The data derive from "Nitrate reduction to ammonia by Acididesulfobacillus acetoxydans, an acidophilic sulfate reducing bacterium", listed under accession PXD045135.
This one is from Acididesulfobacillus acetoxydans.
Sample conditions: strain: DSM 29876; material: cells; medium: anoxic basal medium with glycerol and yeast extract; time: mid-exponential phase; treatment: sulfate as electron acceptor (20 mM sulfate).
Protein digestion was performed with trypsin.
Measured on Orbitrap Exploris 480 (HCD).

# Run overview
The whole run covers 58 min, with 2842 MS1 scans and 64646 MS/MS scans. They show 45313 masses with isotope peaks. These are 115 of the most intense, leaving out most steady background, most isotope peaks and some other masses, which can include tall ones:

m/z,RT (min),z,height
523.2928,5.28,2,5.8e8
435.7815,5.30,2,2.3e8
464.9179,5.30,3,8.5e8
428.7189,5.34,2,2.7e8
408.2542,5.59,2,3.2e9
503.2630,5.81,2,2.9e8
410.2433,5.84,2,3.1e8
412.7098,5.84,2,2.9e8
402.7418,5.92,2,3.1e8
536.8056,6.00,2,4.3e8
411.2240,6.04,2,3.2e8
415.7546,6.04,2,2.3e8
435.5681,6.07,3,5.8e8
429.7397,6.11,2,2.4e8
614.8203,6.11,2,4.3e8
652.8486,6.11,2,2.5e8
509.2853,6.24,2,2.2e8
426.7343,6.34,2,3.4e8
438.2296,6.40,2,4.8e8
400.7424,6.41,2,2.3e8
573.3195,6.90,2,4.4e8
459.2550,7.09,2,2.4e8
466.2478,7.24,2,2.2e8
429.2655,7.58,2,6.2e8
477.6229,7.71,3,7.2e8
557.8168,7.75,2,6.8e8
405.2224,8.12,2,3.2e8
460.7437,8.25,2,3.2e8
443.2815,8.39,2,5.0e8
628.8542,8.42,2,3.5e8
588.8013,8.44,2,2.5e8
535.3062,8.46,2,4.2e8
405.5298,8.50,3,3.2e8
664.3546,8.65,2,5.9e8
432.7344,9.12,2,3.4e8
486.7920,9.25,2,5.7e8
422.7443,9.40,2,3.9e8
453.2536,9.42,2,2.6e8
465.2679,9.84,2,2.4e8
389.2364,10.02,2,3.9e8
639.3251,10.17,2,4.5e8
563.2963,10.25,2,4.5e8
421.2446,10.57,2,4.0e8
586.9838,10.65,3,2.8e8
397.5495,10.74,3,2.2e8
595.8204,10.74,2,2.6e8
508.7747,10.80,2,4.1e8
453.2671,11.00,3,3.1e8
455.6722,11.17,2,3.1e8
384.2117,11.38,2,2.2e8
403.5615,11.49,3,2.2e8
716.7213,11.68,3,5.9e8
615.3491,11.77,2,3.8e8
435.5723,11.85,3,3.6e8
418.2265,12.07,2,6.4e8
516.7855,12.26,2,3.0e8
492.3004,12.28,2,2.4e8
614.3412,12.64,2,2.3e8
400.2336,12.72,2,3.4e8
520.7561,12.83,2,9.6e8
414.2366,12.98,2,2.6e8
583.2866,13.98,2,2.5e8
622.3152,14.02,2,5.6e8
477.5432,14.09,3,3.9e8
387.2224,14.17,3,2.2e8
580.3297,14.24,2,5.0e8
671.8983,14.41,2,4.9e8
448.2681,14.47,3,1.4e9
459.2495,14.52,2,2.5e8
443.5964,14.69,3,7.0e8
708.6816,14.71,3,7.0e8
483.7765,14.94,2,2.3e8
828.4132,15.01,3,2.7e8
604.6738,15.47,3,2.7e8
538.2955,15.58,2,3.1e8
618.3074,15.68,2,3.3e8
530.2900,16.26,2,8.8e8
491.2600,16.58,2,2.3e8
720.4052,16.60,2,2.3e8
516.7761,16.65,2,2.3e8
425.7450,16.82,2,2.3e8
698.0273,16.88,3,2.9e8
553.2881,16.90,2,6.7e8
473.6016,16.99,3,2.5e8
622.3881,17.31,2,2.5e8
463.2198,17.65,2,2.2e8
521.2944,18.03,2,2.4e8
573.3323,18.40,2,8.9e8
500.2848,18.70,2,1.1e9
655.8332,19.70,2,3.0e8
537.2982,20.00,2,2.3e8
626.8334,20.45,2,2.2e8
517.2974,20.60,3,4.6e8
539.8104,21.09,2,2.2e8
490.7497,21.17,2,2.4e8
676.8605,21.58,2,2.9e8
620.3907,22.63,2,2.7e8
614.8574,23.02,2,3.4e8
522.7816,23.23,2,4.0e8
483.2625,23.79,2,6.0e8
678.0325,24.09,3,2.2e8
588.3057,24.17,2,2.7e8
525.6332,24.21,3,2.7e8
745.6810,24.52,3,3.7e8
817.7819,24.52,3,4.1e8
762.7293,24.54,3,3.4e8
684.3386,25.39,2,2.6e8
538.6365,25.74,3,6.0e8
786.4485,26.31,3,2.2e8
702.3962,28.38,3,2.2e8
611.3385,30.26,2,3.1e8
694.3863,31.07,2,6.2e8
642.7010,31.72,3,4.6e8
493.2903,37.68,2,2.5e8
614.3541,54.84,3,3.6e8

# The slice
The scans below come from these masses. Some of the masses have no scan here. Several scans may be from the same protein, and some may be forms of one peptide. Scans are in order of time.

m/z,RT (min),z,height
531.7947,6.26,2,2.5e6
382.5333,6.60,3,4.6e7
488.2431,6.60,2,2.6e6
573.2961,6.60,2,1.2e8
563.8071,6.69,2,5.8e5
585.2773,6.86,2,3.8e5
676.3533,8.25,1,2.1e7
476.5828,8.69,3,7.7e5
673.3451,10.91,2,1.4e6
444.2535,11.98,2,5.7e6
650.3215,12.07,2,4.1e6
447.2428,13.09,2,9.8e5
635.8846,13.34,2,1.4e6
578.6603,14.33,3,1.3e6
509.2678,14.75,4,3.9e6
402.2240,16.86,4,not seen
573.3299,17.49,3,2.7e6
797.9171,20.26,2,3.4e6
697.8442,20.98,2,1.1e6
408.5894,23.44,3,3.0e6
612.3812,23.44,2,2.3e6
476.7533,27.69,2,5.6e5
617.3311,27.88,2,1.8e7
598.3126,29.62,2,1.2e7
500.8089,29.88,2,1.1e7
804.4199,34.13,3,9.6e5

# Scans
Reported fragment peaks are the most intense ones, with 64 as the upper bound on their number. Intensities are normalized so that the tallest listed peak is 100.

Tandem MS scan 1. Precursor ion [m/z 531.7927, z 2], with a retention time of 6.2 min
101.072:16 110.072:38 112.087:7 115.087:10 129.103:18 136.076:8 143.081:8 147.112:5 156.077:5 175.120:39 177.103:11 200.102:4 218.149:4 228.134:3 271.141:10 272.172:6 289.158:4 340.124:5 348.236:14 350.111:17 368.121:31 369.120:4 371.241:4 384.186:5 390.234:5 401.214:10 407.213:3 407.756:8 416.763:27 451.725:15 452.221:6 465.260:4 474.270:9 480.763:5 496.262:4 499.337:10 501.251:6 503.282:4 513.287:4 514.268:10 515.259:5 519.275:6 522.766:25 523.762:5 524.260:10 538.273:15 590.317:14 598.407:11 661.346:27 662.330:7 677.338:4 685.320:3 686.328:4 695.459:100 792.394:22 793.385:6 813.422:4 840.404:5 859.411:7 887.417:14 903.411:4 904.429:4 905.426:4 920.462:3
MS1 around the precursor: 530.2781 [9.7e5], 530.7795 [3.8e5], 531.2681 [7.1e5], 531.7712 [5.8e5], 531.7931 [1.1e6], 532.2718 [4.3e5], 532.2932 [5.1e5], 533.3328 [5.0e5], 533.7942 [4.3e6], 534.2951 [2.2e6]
Labelled peaks: 175.12 y(1) | 272.17 y(2) | 371.24 y(3) | 499.34 y(4) | 598.41 y(5) | 695.46 y(6) | 348.24 y(6)++ | 416.76 y(7)++ | 368.12 b(3) | 350.11 b(3)-H2O | 340.12 a(3) | 110.07 immonium H | 112.09 immonium R-NH3
Rank 1: DDHPVKVPR - high, 99%
Source protein: RNA polymerase sigma factor (DEACI_2546, A0A8S0XC67)

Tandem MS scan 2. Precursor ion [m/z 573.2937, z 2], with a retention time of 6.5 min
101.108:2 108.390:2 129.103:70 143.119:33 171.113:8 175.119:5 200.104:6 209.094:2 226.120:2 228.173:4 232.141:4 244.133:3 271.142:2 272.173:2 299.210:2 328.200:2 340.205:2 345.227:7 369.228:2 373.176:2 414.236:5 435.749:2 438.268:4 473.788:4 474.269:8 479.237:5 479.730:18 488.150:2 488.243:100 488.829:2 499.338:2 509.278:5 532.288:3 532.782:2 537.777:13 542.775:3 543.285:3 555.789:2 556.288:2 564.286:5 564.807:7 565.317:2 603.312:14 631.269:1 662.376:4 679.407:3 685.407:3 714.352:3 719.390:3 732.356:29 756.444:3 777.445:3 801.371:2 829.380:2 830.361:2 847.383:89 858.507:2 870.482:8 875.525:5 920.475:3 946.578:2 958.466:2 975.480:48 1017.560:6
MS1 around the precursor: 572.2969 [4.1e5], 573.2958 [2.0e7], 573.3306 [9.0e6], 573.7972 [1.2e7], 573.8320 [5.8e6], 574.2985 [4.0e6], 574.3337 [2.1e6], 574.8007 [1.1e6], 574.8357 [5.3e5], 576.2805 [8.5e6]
Labelled peaks: 175.12 y(1) | 232.14 y(2) | 345.23 y(3) | 474.27 y(4) | 603.31 y(5) | 732.36 y(6) | 847.38 y(7) | 975.48 y(8) | 488.24 y(8)++ | 537.78 y(9)++ | 171.11 b(2) | 299.21 b(3) | 414.24 b(4) | 543.29 b(5) | 801.37 b(7) | 328.20 y(3)-NH3 | 829.38 y(7)-H2O | 830.36 y(7)-NH3 | 479.24 y(8)-H2O++ | 479.73 y(8)-NH3++ | 143.12 a(2) | 564.29 parent-H2O++ | 228.17 internal VK | 373.18 internal KDE | 101.11 immonium K
Rank 1: AVKDEEEIGR - high, 99%
Source protein: Aminopeptidase YpdF (DEACI_2490, A0A8S0WGS5)
Likely also present: KFNAGEKVPR, 2+, precursor 573.33. Ions: 272.17 y(2) | 499.34 y(4) | 685.41 y(6) | 756.44 y(7) | 870.48 y(8)

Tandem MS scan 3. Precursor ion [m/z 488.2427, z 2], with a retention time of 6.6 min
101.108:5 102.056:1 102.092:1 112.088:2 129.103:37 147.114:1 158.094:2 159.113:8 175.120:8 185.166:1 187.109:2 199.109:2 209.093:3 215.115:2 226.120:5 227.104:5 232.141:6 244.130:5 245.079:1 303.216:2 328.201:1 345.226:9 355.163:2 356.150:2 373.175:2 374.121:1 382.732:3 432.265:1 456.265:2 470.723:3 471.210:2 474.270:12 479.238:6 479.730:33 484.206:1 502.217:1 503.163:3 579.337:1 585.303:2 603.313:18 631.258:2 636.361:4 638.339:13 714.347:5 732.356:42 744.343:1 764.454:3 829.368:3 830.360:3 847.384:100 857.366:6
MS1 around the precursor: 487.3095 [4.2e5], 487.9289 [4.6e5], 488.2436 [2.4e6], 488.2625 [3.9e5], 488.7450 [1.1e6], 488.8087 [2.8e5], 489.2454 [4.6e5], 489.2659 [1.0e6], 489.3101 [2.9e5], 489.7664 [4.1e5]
Relative to scan 2, this peptide measures about 170.10 Da lighter. The two peak together, so the shorter may have broken off the longer in the ion source. Shared peaks include scan 2's y(1), y(2), y(3), y(4), y(5), y(6) and y(7). Moved by the same mass: that scan's b(4) to 244.13 (b(2) here), b(5) to 373.18 (b(3) here), b(7) to 631.26 (b(5) here).
Labelled peaks: 175.12 y(1) | 232.14 y(2) | 345.23 y(3) | 474.27 y(4) | 603.31 y(5) | 732.36 y(6) | 847.38 y(7) | 244.13 b(2) | 373.18 b(3) | 502.22 b(4) | 631.26 b(5) | 744.34 b(6) | 158.09 y(1)-NH3 | 215.12 y(2)-NH3 | 328.20 y(3)-NH3 | 585.30 y(5)-H2O | 714.35 y(6)-H2O | 829.37 y(7)-H2O | 830.36 y(7)-NH3 | 226.12 b(2)-H2O | 227.10 b(2)-NH3 | 355.16 b(3)-H2O | 356.15 b(3)-NH3 | 484.21 b(4)-H2O | 101.11 a(1) | 479.24 parent-H2O++ | 479.73 parent-NH3++ | 245.08 internal DE | 374.12 internal DEE | 503.16 internal DEEE | 102.06 immonium E | 112.09 immonium R-NH3
Rank 1: KDEEEIGR - high, 99%
Source protein: Aminopeptidase YpdF (DEACI_2490, A0A8S0WGS5)

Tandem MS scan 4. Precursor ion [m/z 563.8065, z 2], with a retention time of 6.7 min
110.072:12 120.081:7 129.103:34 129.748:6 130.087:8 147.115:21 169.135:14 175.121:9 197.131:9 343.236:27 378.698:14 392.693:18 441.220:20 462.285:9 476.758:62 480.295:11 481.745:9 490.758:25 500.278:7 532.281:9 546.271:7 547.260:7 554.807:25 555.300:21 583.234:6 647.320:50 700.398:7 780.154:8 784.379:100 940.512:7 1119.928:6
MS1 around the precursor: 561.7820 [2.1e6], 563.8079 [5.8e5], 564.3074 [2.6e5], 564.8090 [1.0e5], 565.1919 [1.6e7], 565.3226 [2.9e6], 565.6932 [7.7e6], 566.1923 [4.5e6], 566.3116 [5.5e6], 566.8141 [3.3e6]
Labelled peaks: 147.12 y(1) | 343.24 y(3) | 480.30 y(4) | 647.32 b(5) | 784.38 b(6) | 392.69 b(6)++ | 441.22 b(7)++ | 490.76 b(8)++ | 129.10 y(1)-H2O | 130.09 y(1)-NH3 | 462.29 y(4)-H2O | 481.75 b(8)-H2O++ | 554.81 parent-H2O++ | 169.14 internal PV-CO | 197.13 internal PV | 110.07 immonium H | 120.08 immonium F
Rank 1: FLRDDHPVK - high, 99%
Source protein: RNA polymerase sigma factor (DEACI_2546, A0A8S0XC67)

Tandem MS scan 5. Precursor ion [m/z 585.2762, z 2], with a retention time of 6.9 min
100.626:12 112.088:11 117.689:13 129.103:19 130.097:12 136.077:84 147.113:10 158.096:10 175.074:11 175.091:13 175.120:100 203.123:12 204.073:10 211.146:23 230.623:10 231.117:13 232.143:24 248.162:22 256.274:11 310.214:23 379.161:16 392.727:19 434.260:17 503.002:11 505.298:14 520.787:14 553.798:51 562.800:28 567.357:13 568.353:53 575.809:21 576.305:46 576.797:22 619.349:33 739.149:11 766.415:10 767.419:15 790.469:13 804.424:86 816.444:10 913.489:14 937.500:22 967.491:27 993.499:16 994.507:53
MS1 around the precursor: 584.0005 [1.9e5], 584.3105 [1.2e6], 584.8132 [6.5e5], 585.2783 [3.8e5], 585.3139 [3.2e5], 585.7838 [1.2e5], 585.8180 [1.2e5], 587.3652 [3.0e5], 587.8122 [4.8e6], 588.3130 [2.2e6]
Labelled peaks: 147.11 y(1) | 248.16 y(2) | 434.26 y(4) | 505.30 y(5) | 619.35 y(6) | 804.42 y(8) | 967.49 y(9) | 129.10 y(1)-H2O | 175.07 a(2) | 136.08 immonium Y
Rank 1: SDYGQNASVTK - high, 99%
Source protein: Stage III sporulation protein AG (DEACI_2498, A0A8S0WPS5)

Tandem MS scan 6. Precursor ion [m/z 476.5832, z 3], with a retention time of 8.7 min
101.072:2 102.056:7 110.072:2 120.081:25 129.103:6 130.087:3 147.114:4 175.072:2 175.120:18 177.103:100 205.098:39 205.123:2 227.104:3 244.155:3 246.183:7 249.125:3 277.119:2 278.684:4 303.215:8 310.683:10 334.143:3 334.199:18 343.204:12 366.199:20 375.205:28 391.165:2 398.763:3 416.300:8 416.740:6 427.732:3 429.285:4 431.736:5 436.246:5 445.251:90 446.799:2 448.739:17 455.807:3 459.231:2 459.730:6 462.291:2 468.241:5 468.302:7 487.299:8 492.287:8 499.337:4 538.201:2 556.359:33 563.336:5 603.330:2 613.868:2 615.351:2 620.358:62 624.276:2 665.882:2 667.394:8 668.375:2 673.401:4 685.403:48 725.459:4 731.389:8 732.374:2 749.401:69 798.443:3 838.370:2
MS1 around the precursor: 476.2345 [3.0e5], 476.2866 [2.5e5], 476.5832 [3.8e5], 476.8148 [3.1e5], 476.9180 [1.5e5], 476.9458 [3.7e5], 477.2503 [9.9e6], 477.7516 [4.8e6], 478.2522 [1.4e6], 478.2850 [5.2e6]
Labelled peaks: 147.11 y(1) | 303.22 y(2) | 487.30 y(4) | 244.16 y(4)++ | 673.40 y(6) | 492.29 y(10)++ | 129.10 y(1)-H2O | 130.09 y(1)-NH3 | 175.07 a(2) | 101.07 immonium Q
Rank 1: DSQNPGGVSVPSRK - fairly high, 90%
Source protein: D-lysine 5,6-aminomutase alpha subunit (DEACI_2074, A0A8S0W384)
Likely also present: GFEGM[Oxidation]IKR, 2+, precursor 477.25. Ions: 175.12 y(1) | 205.10 b(2) | 334.14 b(3) | 391.17 b(4) | 416.30 y(3) | 538.20 b(5) | 563.34 y(4) | 620.36 y(5) | 749.40 y(6)

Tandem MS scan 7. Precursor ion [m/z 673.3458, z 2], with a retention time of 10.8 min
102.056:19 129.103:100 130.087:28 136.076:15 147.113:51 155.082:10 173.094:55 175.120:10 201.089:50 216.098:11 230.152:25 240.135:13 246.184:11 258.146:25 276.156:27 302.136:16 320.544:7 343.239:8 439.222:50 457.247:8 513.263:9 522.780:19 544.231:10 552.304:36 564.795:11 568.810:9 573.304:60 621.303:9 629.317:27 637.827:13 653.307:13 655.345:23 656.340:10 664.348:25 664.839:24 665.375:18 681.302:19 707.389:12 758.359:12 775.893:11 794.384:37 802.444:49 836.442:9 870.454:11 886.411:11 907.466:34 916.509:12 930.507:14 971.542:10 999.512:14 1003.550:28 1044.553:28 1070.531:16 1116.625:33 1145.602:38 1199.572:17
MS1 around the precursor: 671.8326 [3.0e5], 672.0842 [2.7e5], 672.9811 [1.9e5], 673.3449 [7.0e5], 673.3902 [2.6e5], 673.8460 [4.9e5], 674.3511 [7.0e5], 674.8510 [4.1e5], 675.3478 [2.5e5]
Labelled peaks: 147.11 y(1) | 276.16 y(2) | 439.22 y(3) | 552.30 y(4) | 802.44 y(6) | 930.51 y(7) | 1044.55 y(8) | 522.78 y(8)++ | 1145.60 y(9) | 573.30 y(9)++ | 637.83 y(10)++ | 201.09 b(2) | 302.14 b(3) | 544.23 b(5) | 681.30 b(6) | 794.38 b(7) | 907.47 b(8) | 1070.53 b(9) | 1199.57 b(10) | 129.10 y(1)-H2O | 130.09 y(1)-NH3 | 258.15 y(2)-H2O | 457.25 y(7)-NH3++ | 564.80 y(9)-NH3++ | 629.32 y(10)-NH3++ | 173.09 a(2) | 653.31 a(6) | 664.35 parent-H2O++ | 664.84 parent-NH3++ | 216.10 internal TN | 102.06 immonium E | 136.08 immonium Y
Rank 1: AETNQHLLYEK - high, 99%
Source protein: 3-hydroxypropionyl-coenzyme A dehydratase (DEACI_1884, A0A8S0WY10)

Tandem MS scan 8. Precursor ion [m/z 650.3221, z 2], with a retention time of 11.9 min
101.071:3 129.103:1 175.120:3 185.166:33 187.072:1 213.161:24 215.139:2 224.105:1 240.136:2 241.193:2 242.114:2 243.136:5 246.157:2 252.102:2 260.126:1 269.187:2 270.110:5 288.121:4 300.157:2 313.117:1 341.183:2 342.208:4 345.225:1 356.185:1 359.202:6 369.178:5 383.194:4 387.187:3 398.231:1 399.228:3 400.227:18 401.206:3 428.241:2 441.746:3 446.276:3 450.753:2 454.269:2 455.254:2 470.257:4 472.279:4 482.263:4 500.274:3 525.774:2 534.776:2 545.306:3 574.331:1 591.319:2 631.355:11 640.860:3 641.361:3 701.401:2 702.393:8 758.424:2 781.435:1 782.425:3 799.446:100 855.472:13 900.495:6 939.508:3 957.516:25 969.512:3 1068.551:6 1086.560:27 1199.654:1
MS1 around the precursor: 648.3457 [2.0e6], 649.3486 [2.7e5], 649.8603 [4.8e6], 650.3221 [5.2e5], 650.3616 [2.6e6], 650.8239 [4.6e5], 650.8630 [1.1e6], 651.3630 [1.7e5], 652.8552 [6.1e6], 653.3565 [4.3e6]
Relative to scan 6, this peptide measures about 128.10 Da lighter. Shifted by that mass, divided by the ion's charge: scan 6's y(2) to 175.12 (y(1) here), y(4) to 359.20 (y(3) here), y(6) to 545.31 (y(5) here), y(10)++ to 428.24 (y(9)++ here).
Labelled peaks: 175.12 y(1) | 359.20 y(3) | 545.31 y(5) | 701.40 y(7) | 758.42 y(8) | 855.47 y(9) | 428.24 y(9)++ | 969.51 y(10) | 313.12 b(3)-H2O | 101.07 immonium Q
Rank 1: DSQNPGGVSVPSR - fairly high, 90%
Source protein: D-lysine 5,6-aminomutase alpha subunit (DEACI_2074, A0A8S0W384)
Likely also present: VLEGTPAGQTVAR, 2+, precursor 649.86. Ions: 213.16 b(2) | 246.16 y(2) | 345.23 y(3) | 399.23 b(4) | 446.28 y(4) | 500.27 b(5) | 574.33 y(5) | 631.36 y(6) | 702.39 y(7) | 799.45 y(8) | 900.50 y(9) | 957.52 y(10) | 1086.56 y(11)

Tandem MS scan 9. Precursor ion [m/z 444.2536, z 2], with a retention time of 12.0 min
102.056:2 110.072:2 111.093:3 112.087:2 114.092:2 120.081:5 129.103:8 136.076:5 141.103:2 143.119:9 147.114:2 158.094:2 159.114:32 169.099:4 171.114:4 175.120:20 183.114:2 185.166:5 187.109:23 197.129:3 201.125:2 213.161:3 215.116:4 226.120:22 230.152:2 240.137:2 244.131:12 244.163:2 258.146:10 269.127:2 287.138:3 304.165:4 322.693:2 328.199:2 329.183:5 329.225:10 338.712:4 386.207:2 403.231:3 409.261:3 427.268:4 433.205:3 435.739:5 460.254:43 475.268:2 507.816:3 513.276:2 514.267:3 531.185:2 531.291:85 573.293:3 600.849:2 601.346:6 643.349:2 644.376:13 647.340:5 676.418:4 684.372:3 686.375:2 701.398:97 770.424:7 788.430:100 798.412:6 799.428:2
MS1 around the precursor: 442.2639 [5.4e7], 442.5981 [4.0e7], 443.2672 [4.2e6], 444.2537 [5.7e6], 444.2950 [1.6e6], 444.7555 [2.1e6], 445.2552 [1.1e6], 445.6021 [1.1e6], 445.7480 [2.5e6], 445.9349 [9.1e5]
Labelled peaks: 175.12 y(1) | 304.17 y(2) | 403.23 y(3) | 460.25 y(4) | 531.29 y(5) | 644.38 y(6) | 322.69 y(6)++ | 701.40 y(7) | 788.43 y(8) | 187.11 b(2) | 244.13 b(3) | 158.09 y(1)-NH3 | 287.14 y(2)-NH3 | 386.21 y(3)-NH3 | 513.28 y(5)-H2O | 514.27 y(5)-NH3 | 684.37 y(7)-NH3 | 770.42 y(8)-H2O | 169.10 b(2)-H2O | 226.12 b(3)-H2O | 159.11 a(2) | 435.74 parent-NH3++ | 143.12 internal GL-CO | 171.11 internal GL | 240.14 internal SGL-H2O | 258.15 internal SGL | 329.18 internal SGLA | 102.06 immonium E | 112.09 immonium R-NH3
Rank 1: VSGLAGVER - high, 99%
Source protein: D-lysine 5,6-aminomutase alpha subunit (DEACI_2074, A0A8S0W384)

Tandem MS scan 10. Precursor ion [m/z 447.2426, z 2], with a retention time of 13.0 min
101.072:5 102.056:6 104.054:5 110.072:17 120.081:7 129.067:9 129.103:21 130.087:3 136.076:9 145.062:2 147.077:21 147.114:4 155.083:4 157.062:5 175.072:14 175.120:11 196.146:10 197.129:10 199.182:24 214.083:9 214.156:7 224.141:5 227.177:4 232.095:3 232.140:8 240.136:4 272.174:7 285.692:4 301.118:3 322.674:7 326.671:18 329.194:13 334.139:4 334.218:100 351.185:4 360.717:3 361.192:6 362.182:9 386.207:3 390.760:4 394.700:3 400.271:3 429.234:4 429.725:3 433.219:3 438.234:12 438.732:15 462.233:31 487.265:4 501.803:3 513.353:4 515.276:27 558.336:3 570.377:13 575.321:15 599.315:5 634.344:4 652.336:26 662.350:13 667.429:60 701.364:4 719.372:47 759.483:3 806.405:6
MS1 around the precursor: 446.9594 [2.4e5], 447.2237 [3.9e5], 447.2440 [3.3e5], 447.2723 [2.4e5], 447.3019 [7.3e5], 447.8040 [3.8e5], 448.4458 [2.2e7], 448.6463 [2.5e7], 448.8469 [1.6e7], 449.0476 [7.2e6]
Labelled peaks: 175.12 y(1) | 272.17 y(2) | 329.19 y(3) | 515.28 y(4) | 652.34 y(5) | 326.67 y(5)++ | 719.37 b(6) | 224.14 b(2)-H2O | 362.18 b(3)-NH3 | 351.19 b(6)-H2O++ | 101.07 a(1) | 214.16 a(2) | 438.23 parent-H2O++ | 438.73 parent-NH3++ | 110.07 immonium H
Rank 1: QIHWGPR - high, 98%
Source protein: 2-amino-4-hydroxy-6-hydroxymethyldihydropteridine diphosphokinase (DEACI_0551, A0A8S0XV11)

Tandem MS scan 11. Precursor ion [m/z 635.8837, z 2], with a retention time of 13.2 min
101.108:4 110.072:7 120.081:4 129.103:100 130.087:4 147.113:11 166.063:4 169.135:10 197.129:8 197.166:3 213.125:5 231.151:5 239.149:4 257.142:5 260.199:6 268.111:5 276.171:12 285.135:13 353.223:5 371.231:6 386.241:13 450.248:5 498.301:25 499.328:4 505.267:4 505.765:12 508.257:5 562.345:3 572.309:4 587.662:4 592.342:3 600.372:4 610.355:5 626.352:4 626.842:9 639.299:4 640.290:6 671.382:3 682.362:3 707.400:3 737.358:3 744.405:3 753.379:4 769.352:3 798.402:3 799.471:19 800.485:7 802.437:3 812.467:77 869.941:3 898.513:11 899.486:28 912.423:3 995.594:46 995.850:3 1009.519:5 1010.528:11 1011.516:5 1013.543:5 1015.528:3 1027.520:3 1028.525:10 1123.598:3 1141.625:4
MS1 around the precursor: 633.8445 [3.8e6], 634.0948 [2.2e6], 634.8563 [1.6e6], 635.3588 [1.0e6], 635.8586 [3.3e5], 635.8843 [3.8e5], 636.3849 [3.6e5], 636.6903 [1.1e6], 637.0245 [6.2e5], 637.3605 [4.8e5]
Labelled peaks: 147.11 y(1) | 386.24 y(4) | 499.33 y(5) | 600.37 y(6) | 799.47 y(8) | 995.59 y(10) | 498.30 y(10)++ | 562.35 y(11)++ | 276.17 b(2) | 671.38 b(6) | 129.10 y(1)-H2O | 130.09 y(1)-NH3 | 610.36 internal PVAQTL | 101.11 immonium K | 120.08 immonium F
Rank 1: FKPVAQTLPAAK - high, 99%
Source protein: Stage III sporulation protein AG (DEACI_2498, A0A8S0WPS5)

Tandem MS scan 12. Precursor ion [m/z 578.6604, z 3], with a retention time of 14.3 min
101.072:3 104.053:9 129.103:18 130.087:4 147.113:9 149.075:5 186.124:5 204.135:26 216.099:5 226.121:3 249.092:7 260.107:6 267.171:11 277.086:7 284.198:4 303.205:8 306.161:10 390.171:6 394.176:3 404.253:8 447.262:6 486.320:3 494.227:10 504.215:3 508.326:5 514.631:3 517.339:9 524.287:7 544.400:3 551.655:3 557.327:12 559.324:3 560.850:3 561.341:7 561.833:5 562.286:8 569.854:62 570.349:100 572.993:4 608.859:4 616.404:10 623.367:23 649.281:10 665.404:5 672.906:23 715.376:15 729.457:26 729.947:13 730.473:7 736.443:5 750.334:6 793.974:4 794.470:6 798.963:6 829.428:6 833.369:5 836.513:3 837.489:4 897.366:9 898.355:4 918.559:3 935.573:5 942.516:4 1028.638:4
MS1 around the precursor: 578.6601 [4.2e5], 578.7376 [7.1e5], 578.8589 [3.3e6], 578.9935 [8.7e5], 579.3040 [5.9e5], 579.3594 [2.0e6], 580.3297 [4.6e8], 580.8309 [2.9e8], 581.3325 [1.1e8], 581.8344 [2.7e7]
Labelled peaks: 147.11 y(1) | 544.40 y(4) | 508.33 y(8)++ | 623.37 y(10)++ | 672.91 y(11)++ | 729.46 y(12)++ | 793.97 y(13)++ | 277.09 b(2) | 390.17 b(3) | 129.10 y(1)-H2O | 130.09 y(1)-NH3 | 249.09 a(2) | 557.33 parent-CH4SO+++ | 572.99 parent-NH3+++ | 104.05 immonium M | 794.47 y(13)++ 13C
Rank 1: M[Oxidation]ELVTESRLDKLRK - high, 99%
Source protein: Aminopeptidase YpdF (DEACI_2490, A0A8S0WGS5)
Likely also present: QGNKLVLTVGK, 2+, precursor 578.86. Ions: 204.14 y(2) | 303.21 y(3) | 404.25 y(4) | 517.34 y(5) | 616.40 y(6)

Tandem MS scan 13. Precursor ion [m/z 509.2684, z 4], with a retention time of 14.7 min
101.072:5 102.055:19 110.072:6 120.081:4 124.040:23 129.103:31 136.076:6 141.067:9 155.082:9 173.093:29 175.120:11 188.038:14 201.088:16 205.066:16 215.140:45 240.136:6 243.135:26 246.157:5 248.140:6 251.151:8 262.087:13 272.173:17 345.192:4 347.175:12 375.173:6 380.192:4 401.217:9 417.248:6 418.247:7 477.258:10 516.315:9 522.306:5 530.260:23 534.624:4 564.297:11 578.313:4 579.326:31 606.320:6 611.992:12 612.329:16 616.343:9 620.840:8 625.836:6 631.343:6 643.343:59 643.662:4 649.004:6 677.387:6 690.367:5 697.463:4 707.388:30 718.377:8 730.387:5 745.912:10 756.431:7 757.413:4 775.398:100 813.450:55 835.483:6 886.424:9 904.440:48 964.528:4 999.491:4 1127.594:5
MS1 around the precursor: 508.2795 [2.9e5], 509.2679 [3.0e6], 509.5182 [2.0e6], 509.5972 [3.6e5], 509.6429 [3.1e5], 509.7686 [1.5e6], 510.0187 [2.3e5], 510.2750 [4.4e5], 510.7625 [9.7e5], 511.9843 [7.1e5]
Compared with scan 7, the neutral mass is about 688.37 Da heavier. Recurring here: that scan's b(2). Moved by the same mass: that scan's y(1) to 835.48 (y(7) here), y(2) to 964.53 (y(8) here), y(3) to 1127.59 (y(9) here).
Labelled peaks: 175.12 y(1) | 246.16 y(2) | 522.31 y(4) | 579.33 y(5) | 707.39 y(6) | 835.48 y(7) | 418.25 y(7)++ | 964.53 y(8) | 1127.59 y(9) | 564.30 y(9)++ | 620.84 y(10)++ | 677.39 y(11)++ | 745.91 y(12)++ | 578.31 y(14)+++ | 611.99 y(15)+++ | 201.09 b(2) | 690.37 y(6)-NH3 | 612.33 y(10)-NH3++ | 173.09 a(2) | 101.07 immonium Q | 102.06 immonium E | 110.07 immonium H | 136.08 immonium Y
Rank 1: AETNQHLLYEKQGYIAR - high, 99%
Source protein: 3-hydroxypropionyl-coenzyme A dehydratase (DEACI_1884, A0A8S0WY10)
Likely also present: GM[Oxidation]GILEEPR, 2+, precursor 509.26. Ions: 205.07 b(2) | 262.09 b(3) | 272.17 y(2) | 375.17 b(4) | 401.22 y(3) | 530.26 y(4) | 643.34 y(5) | 756.43 y(6) | 813.45 y(7)

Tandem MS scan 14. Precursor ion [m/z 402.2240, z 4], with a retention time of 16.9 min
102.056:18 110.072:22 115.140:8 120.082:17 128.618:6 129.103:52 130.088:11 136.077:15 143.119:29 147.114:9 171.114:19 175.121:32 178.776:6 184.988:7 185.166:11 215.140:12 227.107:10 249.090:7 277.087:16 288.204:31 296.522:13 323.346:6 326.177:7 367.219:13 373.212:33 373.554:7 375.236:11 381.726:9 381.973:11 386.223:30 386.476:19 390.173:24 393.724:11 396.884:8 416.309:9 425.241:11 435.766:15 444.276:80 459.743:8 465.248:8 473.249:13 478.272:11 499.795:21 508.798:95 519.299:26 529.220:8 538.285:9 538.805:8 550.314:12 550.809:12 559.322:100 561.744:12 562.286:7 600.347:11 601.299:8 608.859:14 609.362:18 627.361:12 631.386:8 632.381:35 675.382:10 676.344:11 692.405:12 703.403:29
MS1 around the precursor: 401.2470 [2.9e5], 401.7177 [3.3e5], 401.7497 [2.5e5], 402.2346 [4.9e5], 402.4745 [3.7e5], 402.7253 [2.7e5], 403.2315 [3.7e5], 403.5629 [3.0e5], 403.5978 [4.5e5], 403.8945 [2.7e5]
Relative to scan 12, the neutral mass is about 128.09 Da lighter. Recurring here: that scan's b(2) and b(3). Shifted by that mass, divided by the ion's charge: that scan's y(4) to 416.31 (y(3) here), y(8)++ to 444.28 (y(7)++ here), y(10)++ to 559.32 (y(9)++ here), y(11)++ to 608.86 (y(10)++ here).
Labelled peaks: 175.12 y(1) | 288.20 y(2) | 416.31 y(3) | 444.28 y(7)++ | 296.52 y(7)+++ | 508.80 y(8)++ | 559.32 y(9)++ | 373.21 y(9)+++ | 608.86 y(10)++ | 277.09 b(2) | 390.17 b(3) | 538.29 b(9)++ | 435.77 y(7)-NH3++ | 499.80 y(8)-H2O++ | 550.31 y(9)-H2O++ | 550.81 y(9)-NH3++ | 600.35 y(10)-NH3++ | 425.24 b(4)-CH4SO | 249.09 a(2) | 386.22 parent-CH4SO++++ | 102.06 immonium E | 386.48 parent-CH4SO++++ 13C | 609.36 y(10)++ 13C
Rank 1: M[Oxidation]ELVTESRLDKLR - high, 99%
Source protein: Aminopeptidase YpdF (DEACI_2490, A0A8S0WGS5)

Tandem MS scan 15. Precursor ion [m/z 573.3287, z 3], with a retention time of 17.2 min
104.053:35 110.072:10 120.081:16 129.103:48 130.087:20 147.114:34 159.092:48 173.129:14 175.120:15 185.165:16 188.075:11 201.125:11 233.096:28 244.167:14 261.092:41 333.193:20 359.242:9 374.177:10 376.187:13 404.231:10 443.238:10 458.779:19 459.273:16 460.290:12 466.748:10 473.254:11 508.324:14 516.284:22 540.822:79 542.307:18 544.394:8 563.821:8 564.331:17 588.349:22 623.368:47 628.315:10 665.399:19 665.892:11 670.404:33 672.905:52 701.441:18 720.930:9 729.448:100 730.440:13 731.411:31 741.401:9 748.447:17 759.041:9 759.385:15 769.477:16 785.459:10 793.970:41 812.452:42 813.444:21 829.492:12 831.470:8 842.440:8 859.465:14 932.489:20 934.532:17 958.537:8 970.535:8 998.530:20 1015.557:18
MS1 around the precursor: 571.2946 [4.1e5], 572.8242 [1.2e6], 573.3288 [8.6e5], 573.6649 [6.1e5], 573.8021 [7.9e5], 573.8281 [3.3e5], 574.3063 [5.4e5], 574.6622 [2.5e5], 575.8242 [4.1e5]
Compared with scan 12, the neutral mass is about 16.00 Da lighter. Recurring here: scan 12's y(1), y(4), y(8)++, y(10)++, y(11)++, y(12)++ and y(13)++. Moved by the same mass: scan 12's b(2) to 261.09, b(3) to 374.18.
Labelled peaks: 147.11 y(1) | 544.39 y(4) | 508.32 y(8)++ | 623.37 y(10)++ | 672.91 y(11)++ | 729.45 y(12)++ | 793.97 y(13)++ | 261.09 b(2) | 374.18 b(3) | 129.10 y(1)-H2O | 130.09 y(1)-NH3 | 564.33 y(9)-NH3++ | 720.93 y(12)-NH3++ | 785.46 y(13)-NH3++ | 233.10 a(2) | 104.05 immonium M
Rank 1: MELVTESRLDKLRK - high, 99%
Source protein: Aminopeptidase YpdF (DEACI_2490, A0A8S0WGS5)

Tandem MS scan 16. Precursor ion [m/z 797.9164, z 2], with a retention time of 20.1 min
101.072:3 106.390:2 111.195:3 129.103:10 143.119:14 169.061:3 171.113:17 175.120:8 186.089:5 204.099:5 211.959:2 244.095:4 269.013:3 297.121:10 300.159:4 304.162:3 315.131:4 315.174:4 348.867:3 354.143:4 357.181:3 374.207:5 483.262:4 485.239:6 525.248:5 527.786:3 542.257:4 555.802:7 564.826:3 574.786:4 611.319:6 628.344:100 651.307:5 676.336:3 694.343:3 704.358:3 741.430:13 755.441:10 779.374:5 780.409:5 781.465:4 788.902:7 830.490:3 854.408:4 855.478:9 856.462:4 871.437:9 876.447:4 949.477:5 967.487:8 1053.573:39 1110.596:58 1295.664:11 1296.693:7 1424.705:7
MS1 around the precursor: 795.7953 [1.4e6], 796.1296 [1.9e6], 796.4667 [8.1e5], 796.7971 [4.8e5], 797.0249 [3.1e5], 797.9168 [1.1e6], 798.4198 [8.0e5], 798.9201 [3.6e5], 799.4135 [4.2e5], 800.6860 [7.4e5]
Labelled peaks: 175.12 y(1) | 304.16 y(2) | 628.34 y(5) | 741.43 y(6) | 855.48 y(7) | 1053.57 y(9) | 1110.60 y(10) | 555.80 y(10)++ | 1295.66 y(12) | 1424.71 y(13) | 171.11 b(2) | 300.16 b(3) | 357.18 b(4) | 485.24 b(5) | 542.26 b(6) | 854.41 b(9) | 967.49 b(10) | 611.32 y(5)-NH3 | 704.36 y(13)-NH3++ | 949.48 b(10)-H2O | 143.12 a(2) | 788.90 parent-H2O++ | 186.09 internal GQ | 297.12 internal EGQ-H2O | 315.13 internal EGQ | 101.07 immonium Q
Rank 1: AVEGQGPTNIPNLER - high, 99%
Source protein: D-lysine 5,6-aminomutase alpha subunit (DEACI_2074, A0A8S0W384)

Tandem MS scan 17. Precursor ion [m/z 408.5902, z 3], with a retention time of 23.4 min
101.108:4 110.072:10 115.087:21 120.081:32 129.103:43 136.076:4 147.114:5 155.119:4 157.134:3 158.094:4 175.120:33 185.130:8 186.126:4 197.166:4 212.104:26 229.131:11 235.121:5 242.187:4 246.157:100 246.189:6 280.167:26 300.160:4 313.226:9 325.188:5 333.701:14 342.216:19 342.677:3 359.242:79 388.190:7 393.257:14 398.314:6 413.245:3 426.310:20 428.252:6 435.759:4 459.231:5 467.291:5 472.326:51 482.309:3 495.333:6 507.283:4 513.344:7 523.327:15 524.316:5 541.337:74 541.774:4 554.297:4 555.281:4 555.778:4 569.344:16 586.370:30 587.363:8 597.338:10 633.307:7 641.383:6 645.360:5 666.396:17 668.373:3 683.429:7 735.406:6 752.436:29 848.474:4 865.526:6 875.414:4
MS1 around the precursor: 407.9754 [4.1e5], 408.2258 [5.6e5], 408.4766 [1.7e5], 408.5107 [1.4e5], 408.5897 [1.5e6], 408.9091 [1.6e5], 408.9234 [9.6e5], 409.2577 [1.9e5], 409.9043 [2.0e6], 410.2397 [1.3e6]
Labelled peaks: 175.12 y(1) | 246.16 y(2) | 359.24 y(3) | 472.33 y(4) | 586.37 y(5) | 683.43 y(6) | 342.22 y(6)++ | 242.19 b(2) | 313.23 b(3) | 426.31 b(4) | 541.34 b(5) | 752.44 b(7) | 865.53 b(8) | 158.09 y(1)-NH3 | 229.13 y(2)-NH3 | 569.34 y(5)-NH3 | 666.40 y(6)-NH3 | 333.70 y(6)-NH3++ | 523.33 b(5)-H2O | 524.32 b(5)-NH3 | 735.41 b(7)-NH3 | 101.11 a(1) | 398.31 a(4) | 513.34 a(5) | 157.13 internal LA-CO | 185.13 internal LA | 212.10 internal PN | 300.16 internal ALD | 325.19 internal PNL | 413.25 internal LALD
Rank 1: KLALDPNLIAR - high, 99%
Source protein: D-lysine 5,6-aminomutase alpha subunit (DEACI_2074, A0A8S0W384)

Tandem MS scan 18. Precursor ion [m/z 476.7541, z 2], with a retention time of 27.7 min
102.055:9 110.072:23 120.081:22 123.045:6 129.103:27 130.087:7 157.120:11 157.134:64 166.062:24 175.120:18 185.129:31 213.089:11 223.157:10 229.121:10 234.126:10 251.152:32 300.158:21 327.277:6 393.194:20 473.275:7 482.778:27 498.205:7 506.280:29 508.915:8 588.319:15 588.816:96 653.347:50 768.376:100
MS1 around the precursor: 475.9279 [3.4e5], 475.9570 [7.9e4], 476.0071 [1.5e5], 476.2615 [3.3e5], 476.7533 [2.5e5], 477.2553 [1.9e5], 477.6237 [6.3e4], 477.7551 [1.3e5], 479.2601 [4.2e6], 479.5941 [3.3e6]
Labelled peaks: 175.12 y(1) | 393.19 y(3) | 506.28 y(4) | 653.35 y(5) | 768.38 y(6) | 185.13 b(2) | 300.16 b(3) | 157.13 a(2) | 229.12 internal LD | 120.08 immonium F
Rank 1: ALDFIMSR - high, 99%
Source protein: Six-hairpin glycosidase (DEACI_2447, A0A8S0W3K3)

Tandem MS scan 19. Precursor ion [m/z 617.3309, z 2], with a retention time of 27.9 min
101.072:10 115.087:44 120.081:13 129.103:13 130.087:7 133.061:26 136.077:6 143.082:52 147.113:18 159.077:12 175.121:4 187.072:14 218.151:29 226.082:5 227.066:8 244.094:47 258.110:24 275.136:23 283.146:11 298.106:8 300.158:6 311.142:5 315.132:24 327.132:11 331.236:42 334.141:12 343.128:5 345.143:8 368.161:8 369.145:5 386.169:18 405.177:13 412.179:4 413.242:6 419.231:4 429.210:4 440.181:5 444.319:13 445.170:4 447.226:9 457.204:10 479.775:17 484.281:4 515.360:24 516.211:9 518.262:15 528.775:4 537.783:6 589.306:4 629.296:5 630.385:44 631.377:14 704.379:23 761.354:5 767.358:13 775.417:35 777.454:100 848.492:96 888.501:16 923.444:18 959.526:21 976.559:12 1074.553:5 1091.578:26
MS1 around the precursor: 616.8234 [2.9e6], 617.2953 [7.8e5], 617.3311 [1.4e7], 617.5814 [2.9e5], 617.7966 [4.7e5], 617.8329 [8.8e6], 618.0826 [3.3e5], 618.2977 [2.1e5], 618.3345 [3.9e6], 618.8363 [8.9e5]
Labelled peaks: 147.11 y(1) | 218.15 y(2) | 331.24 y(3) | 444.32 y(4) | 515.36 y(5) | 630.39 y(6) | 777.45 y(7) | 848.49 y(8) | 976.56 y(9) | 1091.58 y(10) | 143.08 b(2) | 258.11 b(3) | 386.17 b(4) | 457.20 b(5) | 129.10 y(1)-H2O | 130.09 y(1)-NH3 | 959.53 y(9)-NH3 | 479.78 y(9)-H2O++ | 1074.55 y(10)-NH3 | 537.78 y(10)-NH3++ | 368.16 b(4)-H2O | 369.15 b(4)-NH3 | 440.18 b(5)-NH3 | 115.09 a(2) | 429.21 a(5) | 300.16 internal DAI | 315.13 internal ADQ | 334.14 internal AFD | 405.18 internal AFDA | 413.24 internal DAIL | 447.23 internal FDAI | 101.07 immonium Q | 120.08 immonium F
Rank 1: AADQAFDAILAK - high, 99%
Source protein: Aminopeptidase YpdF (DEACI_2490, A0A8S0WGS5)
Likely also present: DAGTIAGMEVLR, 2+, precursor 616.82. Ions: 175.12 y(1) | 187.07 b(2) | 244.09 b(3) | 345.14 b(4) | 704.38 y(6) | 775.42 y(7) | 888.50 y(8)

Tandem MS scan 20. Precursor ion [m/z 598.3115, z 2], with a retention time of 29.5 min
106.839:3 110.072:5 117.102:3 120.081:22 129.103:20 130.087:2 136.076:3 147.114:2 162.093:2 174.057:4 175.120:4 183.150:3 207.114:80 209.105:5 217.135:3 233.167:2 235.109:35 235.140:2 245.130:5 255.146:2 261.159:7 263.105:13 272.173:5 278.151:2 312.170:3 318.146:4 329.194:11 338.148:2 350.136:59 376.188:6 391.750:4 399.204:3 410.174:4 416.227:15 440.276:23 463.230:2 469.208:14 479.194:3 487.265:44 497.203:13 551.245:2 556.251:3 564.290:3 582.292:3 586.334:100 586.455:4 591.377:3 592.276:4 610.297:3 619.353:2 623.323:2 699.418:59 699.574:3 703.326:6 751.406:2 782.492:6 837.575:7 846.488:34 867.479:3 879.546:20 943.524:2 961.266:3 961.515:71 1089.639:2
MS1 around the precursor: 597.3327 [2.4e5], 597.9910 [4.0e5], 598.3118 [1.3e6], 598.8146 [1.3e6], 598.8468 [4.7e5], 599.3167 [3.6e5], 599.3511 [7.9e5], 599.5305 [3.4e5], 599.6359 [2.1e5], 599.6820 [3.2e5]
Labelled peaks: 175.12 y(1) | 272.17 y(2) | 329.19 y(3) | 416.23 y(4) | 487.27 y(5) | 586.33 y(6) | 699.42 y(7) | 846.49 y(8) | 961.52 y(9) | 235.11 b(2) | 350.14 b(3) | 497.20 b(4) | 255.15 y(2)-NH3 | 312.17 y(3)-NH3 | 399.20 y(4)-NH3 | 479.19 b(4)-H2O | 592.28 b(5)-H2O | 207.11 a(2) | 469.21 a(4) | 263.11 internal FD | 376.19 internal DFI | 410.17 internal FDF | 120.08 immonium F
Rank 1: SFDFIVASGPR - high, 99%
Source protein: Aminopeptidase YpdF (DEACI_2490, A0A8S0WGS5)
Likely also present: AHEFAFPLKYVIDNK, 3+, precursor 597.99. Ions: 147.11 y(1) | 209.11 b(2) | 261.16 y(2) | 338.15 b(3) | 556.25 b(5) | 703.33 b(6) | 751.41 y(6) | 1089.64 y(9)

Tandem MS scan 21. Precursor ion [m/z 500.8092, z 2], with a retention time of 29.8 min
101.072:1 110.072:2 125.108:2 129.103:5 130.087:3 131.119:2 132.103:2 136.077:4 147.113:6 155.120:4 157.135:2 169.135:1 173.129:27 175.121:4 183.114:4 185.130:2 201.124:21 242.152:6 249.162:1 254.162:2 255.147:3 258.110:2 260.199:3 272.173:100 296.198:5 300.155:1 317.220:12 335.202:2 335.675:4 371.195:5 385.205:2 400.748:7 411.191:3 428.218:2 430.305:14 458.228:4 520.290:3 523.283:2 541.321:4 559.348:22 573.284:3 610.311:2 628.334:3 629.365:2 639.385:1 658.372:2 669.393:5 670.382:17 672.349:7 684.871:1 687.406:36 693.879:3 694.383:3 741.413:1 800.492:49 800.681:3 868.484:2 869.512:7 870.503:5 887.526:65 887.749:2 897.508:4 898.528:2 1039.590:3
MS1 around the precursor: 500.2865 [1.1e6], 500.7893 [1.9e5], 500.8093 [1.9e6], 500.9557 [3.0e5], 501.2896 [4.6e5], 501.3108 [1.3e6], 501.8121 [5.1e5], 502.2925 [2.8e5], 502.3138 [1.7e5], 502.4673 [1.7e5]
Labelled peaks: 147.11 y(1) | 260.20 y(2) | 317.22 y(3) | 430.31 y(4) | 559.35 y(5) | 687.41 y(6) | 800.49 y(7) | 400.75 y(7)++ | 887.53 y(8) | 201.12 b(2) | 741.41 b(7) | 129.10 y(1)-H2O | 130.09 y(1)-NH3 | 669.39 y(6)-H2O | 670.38 y(6)-NH3 | 335.20 y(6)-H2O++ | 869.51 y(8)-H2O | 870.50 y(8)-NH3 | 183.11 b(2)-H2O | 296.20 b(3)-H2O | 173.13 a(2) | 242.15 internal LQ | 258.11 internal QE | 300.16 internal ELG | 371.20 internal LQE | 428.22 internal QELG | 458.23 internal SLQE | 101.07 immonium Q
Rank 1: LSLQELGLK - high, 99%
Source protein: Stage III sporulation protein AG (DEACI_2498, A0A8S0WPS5)

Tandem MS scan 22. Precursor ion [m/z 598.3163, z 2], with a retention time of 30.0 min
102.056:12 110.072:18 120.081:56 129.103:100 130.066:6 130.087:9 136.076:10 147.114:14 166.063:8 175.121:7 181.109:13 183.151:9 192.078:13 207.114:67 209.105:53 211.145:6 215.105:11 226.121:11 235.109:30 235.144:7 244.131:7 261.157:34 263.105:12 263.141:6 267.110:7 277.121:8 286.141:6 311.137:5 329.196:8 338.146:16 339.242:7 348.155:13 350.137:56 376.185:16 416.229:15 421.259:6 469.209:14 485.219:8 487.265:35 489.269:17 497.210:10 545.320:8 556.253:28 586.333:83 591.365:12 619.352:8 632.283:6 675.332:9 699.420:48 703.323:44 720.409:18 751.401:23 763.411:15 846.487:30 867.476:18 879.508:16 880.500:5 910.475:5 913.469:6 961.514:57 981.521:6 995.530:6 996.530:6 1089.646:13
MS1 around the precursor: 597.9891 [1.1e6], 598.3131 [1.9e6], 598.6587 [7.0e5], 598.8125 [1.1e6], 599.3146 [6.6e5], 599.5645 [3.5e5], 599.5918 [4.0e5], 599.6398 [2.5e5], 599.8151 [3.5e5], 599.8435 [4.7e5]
Same precursor as scan 20. Recurring here: that scan's y(1), y(3), y(4), y(5), y(6), y(7), y(8) and y(9).
Labelled peaks: 175.12 y(1) | 329.20 y(3) | 416.23 y(4) | 487.27 y(5) | 586.33 y(6) | 699.42 y(7) | 846.49 y(8) | 961.51 y(9) | 235.11 b(2) | 350.14 b(3) | 497.21 b(4) | 207.11 a(2) | 469.21 a(4) | 263.11 internal FD | 120.08 immonium F
Rank 1: SFDFIVASGPR - high, 99%
Source protein: Aminopeptidase YpdF (DEACI_2490, A0A8S0WGS5)
Likely also present: AHEFAFPLKYVIDNK, 3+, precursor 597.99. Ions: 147.11 y(1) | 209.11 b(2) | 261.16 y(2) | 338.15 b(3) | 376.19 y(3) | 485.22 b(4) | 489.27 y(4) | 556.25 b(5) | 703.32 b(6) | 751.40 y(6) | 913.47 b(8)

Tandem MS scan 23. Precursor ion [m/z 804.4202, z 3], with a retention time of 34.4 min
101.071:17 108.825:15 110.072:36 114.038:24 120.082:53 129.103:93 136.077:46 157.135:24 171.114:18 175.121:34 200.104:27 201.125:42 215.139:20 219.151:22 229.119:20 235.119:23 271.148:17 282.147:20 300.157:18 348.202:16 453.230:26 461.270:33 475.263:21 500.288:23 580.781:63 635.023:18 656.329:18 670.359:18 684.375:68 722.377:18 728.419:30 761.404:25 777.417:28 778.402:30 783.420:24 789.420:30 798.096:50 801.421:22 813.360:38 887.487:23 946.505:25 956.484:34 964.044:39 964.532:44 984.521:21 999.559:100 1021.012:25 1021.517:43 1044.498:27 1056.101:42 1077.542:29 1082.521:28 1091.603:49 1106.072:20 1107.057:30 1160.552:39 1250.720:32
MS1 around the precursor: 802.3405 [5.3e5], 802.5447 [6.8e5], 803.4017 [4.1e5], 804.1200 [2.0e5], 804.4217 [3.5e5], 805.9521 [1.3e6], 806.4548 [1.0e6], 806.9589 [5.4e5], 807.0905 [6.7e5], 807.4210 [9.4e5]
Labelled peaks: 175.12 y(1) | 461.27 y(8)++ | 684.38 y(12)++ | 956.48 y(17)++ | 1021.01 y(18)++ | 1077.54 y(19)++ | 500.29 b(4) | 801.42 b(7) | 1044.50 b(9) | 783.42 b(7)-H2O | 101.07 immonium Q | 120.08 immonium F | 1021.52 y(18)++ 13C
Rank 1: TRLESVDQDALFDRTFAALSR - fairly high, 90%
Source protein: Six-hairpin glycosidase (DEACI_2447, A0A8S0W3K3)

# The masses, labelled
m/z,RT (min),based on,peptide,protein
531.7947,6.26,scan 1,DDHPVKVPR,RNA polymerase sigma factor (A0A8S0XC67)
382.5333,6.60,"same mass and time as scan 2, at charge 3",AVKDEEEIGR,Aminopeptidase YpdF (A0A8S0WGS5)
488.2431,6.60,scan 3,KDEEEIGR,Aminopeptidase YpdF (A0A8S0WGS5)
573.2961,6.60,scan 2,AVKDEEEIGR,Aminopeptidase YpdF (A0A8S0WGS5)
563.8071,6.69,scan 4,FLRDDHPVK,RNA polymerase sigma factor (A0A8S0XC67)
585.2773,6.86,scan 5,SDYGQNASVTK,Stage III sporulation protein AG (A0A8S0WPS5)
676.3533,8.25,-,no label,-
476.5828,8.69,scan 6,DSQNPGGVSVPSRK,"D-lysine 5,6-aminomutase alpha subunit (A0A8S0W384)"
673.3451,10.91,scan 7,AETNQHLLYEK,3-hydroxypropionyl-coenzyme A dehydratase (A0A8S0WY10)
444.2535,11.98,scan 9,VSGLAGVER,"D-lysine 5,6-aminomutase alpha subunit (A0A8S0W384)"
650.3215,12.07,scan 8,DSQNPGGVSVPSR,"D-lysine 5,6-aminomutase alpha subunit (A0A8S0W384)"
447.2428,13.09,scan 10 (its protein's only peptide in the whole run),QIHWGPR,2-amino-4-hydroxy-6-hydroxymethyldihydropteridine diphosphokinase (A0A8S0XV11) (rests on one peptide)
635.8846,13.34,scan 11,FKPVAQTLPAAK,Stage III sporulation protein AG (A0A8S0WPS5)
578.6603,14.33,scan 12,M[Oxidation]ELVTESRLDKLRK,Aminopeptidase YpdF (A0A8S0WGS5)
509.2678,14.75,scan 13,AETNQHLLYEKQGYIAR,3-hydroxypropionyl-coenzyme A dehydratase (A0A8S0WY10)
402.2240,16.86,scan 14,M[Oxidation]ELVTESRLDKLR,Aminopeptidase YpdF (A0A8S0WGS5)
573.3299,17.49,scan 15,MELVTESRLDKLRK,Aminopeptidase YpdF (A0A8S0WGS5)
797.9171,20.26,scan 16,AVEGQGPTNIPNLER,"D-lysine 5,6-aminomutase alpha subunit (A0A8S0W384)"
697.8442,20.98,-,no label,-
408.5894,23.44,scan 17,KLALDPNLIAR,"D-lysine 5,6-aminomutase alpha subunit (A0A8S0W384)"
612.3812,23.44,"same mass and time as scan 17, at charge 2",KLALDPNLIAR,"D-lysine 5,6-aminomutase alpha subunit (A0A8S0W384)"
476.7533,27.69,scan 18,ALDFIMSR,Six-hairpin glycosidase (A0A8S0W3K3)
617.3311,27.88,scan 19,AADQAFDAILAK,Aminopeptidase YpdF (A0A8S0WGS5)
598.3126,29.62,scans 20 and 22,SFDFIVASGPR,Aminopeptidase YpdF (A0A8S0WGS5)
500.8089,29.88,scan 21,LSLQELGLK,Stage III sporulation protein AG (A0A8S0WPS5)
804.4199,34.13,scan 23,TRLESVDQDALFDRTFAALSR,Six-hairpin glycosidase (A0A8S0W3K3)

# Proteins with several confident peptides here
- Scans 1 and 4: 2 peptides of RNA polymerase sigma factor (DEACI_2546, A0A8S0XC67). These scans cover residues 102-113 of its 262 residues.
- Scans 2, 3, 12, 14, 15, 19, 20 and 22: 6 peptides of Aminopeptidase YpdF (DEACI_2490, A0A8S0WGS5). These scans cover residues 1-14, 130-139, 146-157 and 184-194 of its 358 residues.
- Scans 5, 11 and 21: 3 peptides of Stage III sporulation protein AG (DEACI_2498, A0A8S0WPS5). These scans cover residues 9-17, 118-129 and 174-184 of its 269 residues.
- Scans 6, 8, 9, 16 and 17: 5 peptides of D-lysine 5,6-aminomutase alpha subunit (DEACI_2074, A0A8S0W384). These scans cover residues 9-19, 535-558 and 625-638 of its 886 residues.
- Scans 7 and 13: 2 peptides of 3-hydroxypropionyl-coenzyme A dehydratase (DEACI_1884, A0A8S0WY10). These scans cover residues 2-18 of its 278 residues.
- Scans 18 and 23: 2 peptides of Six-hairpin glycosidase (DEACI_2447, A0A8S0W3K3). These scans cover residues 136-156 and 410-417 of its 649 residues.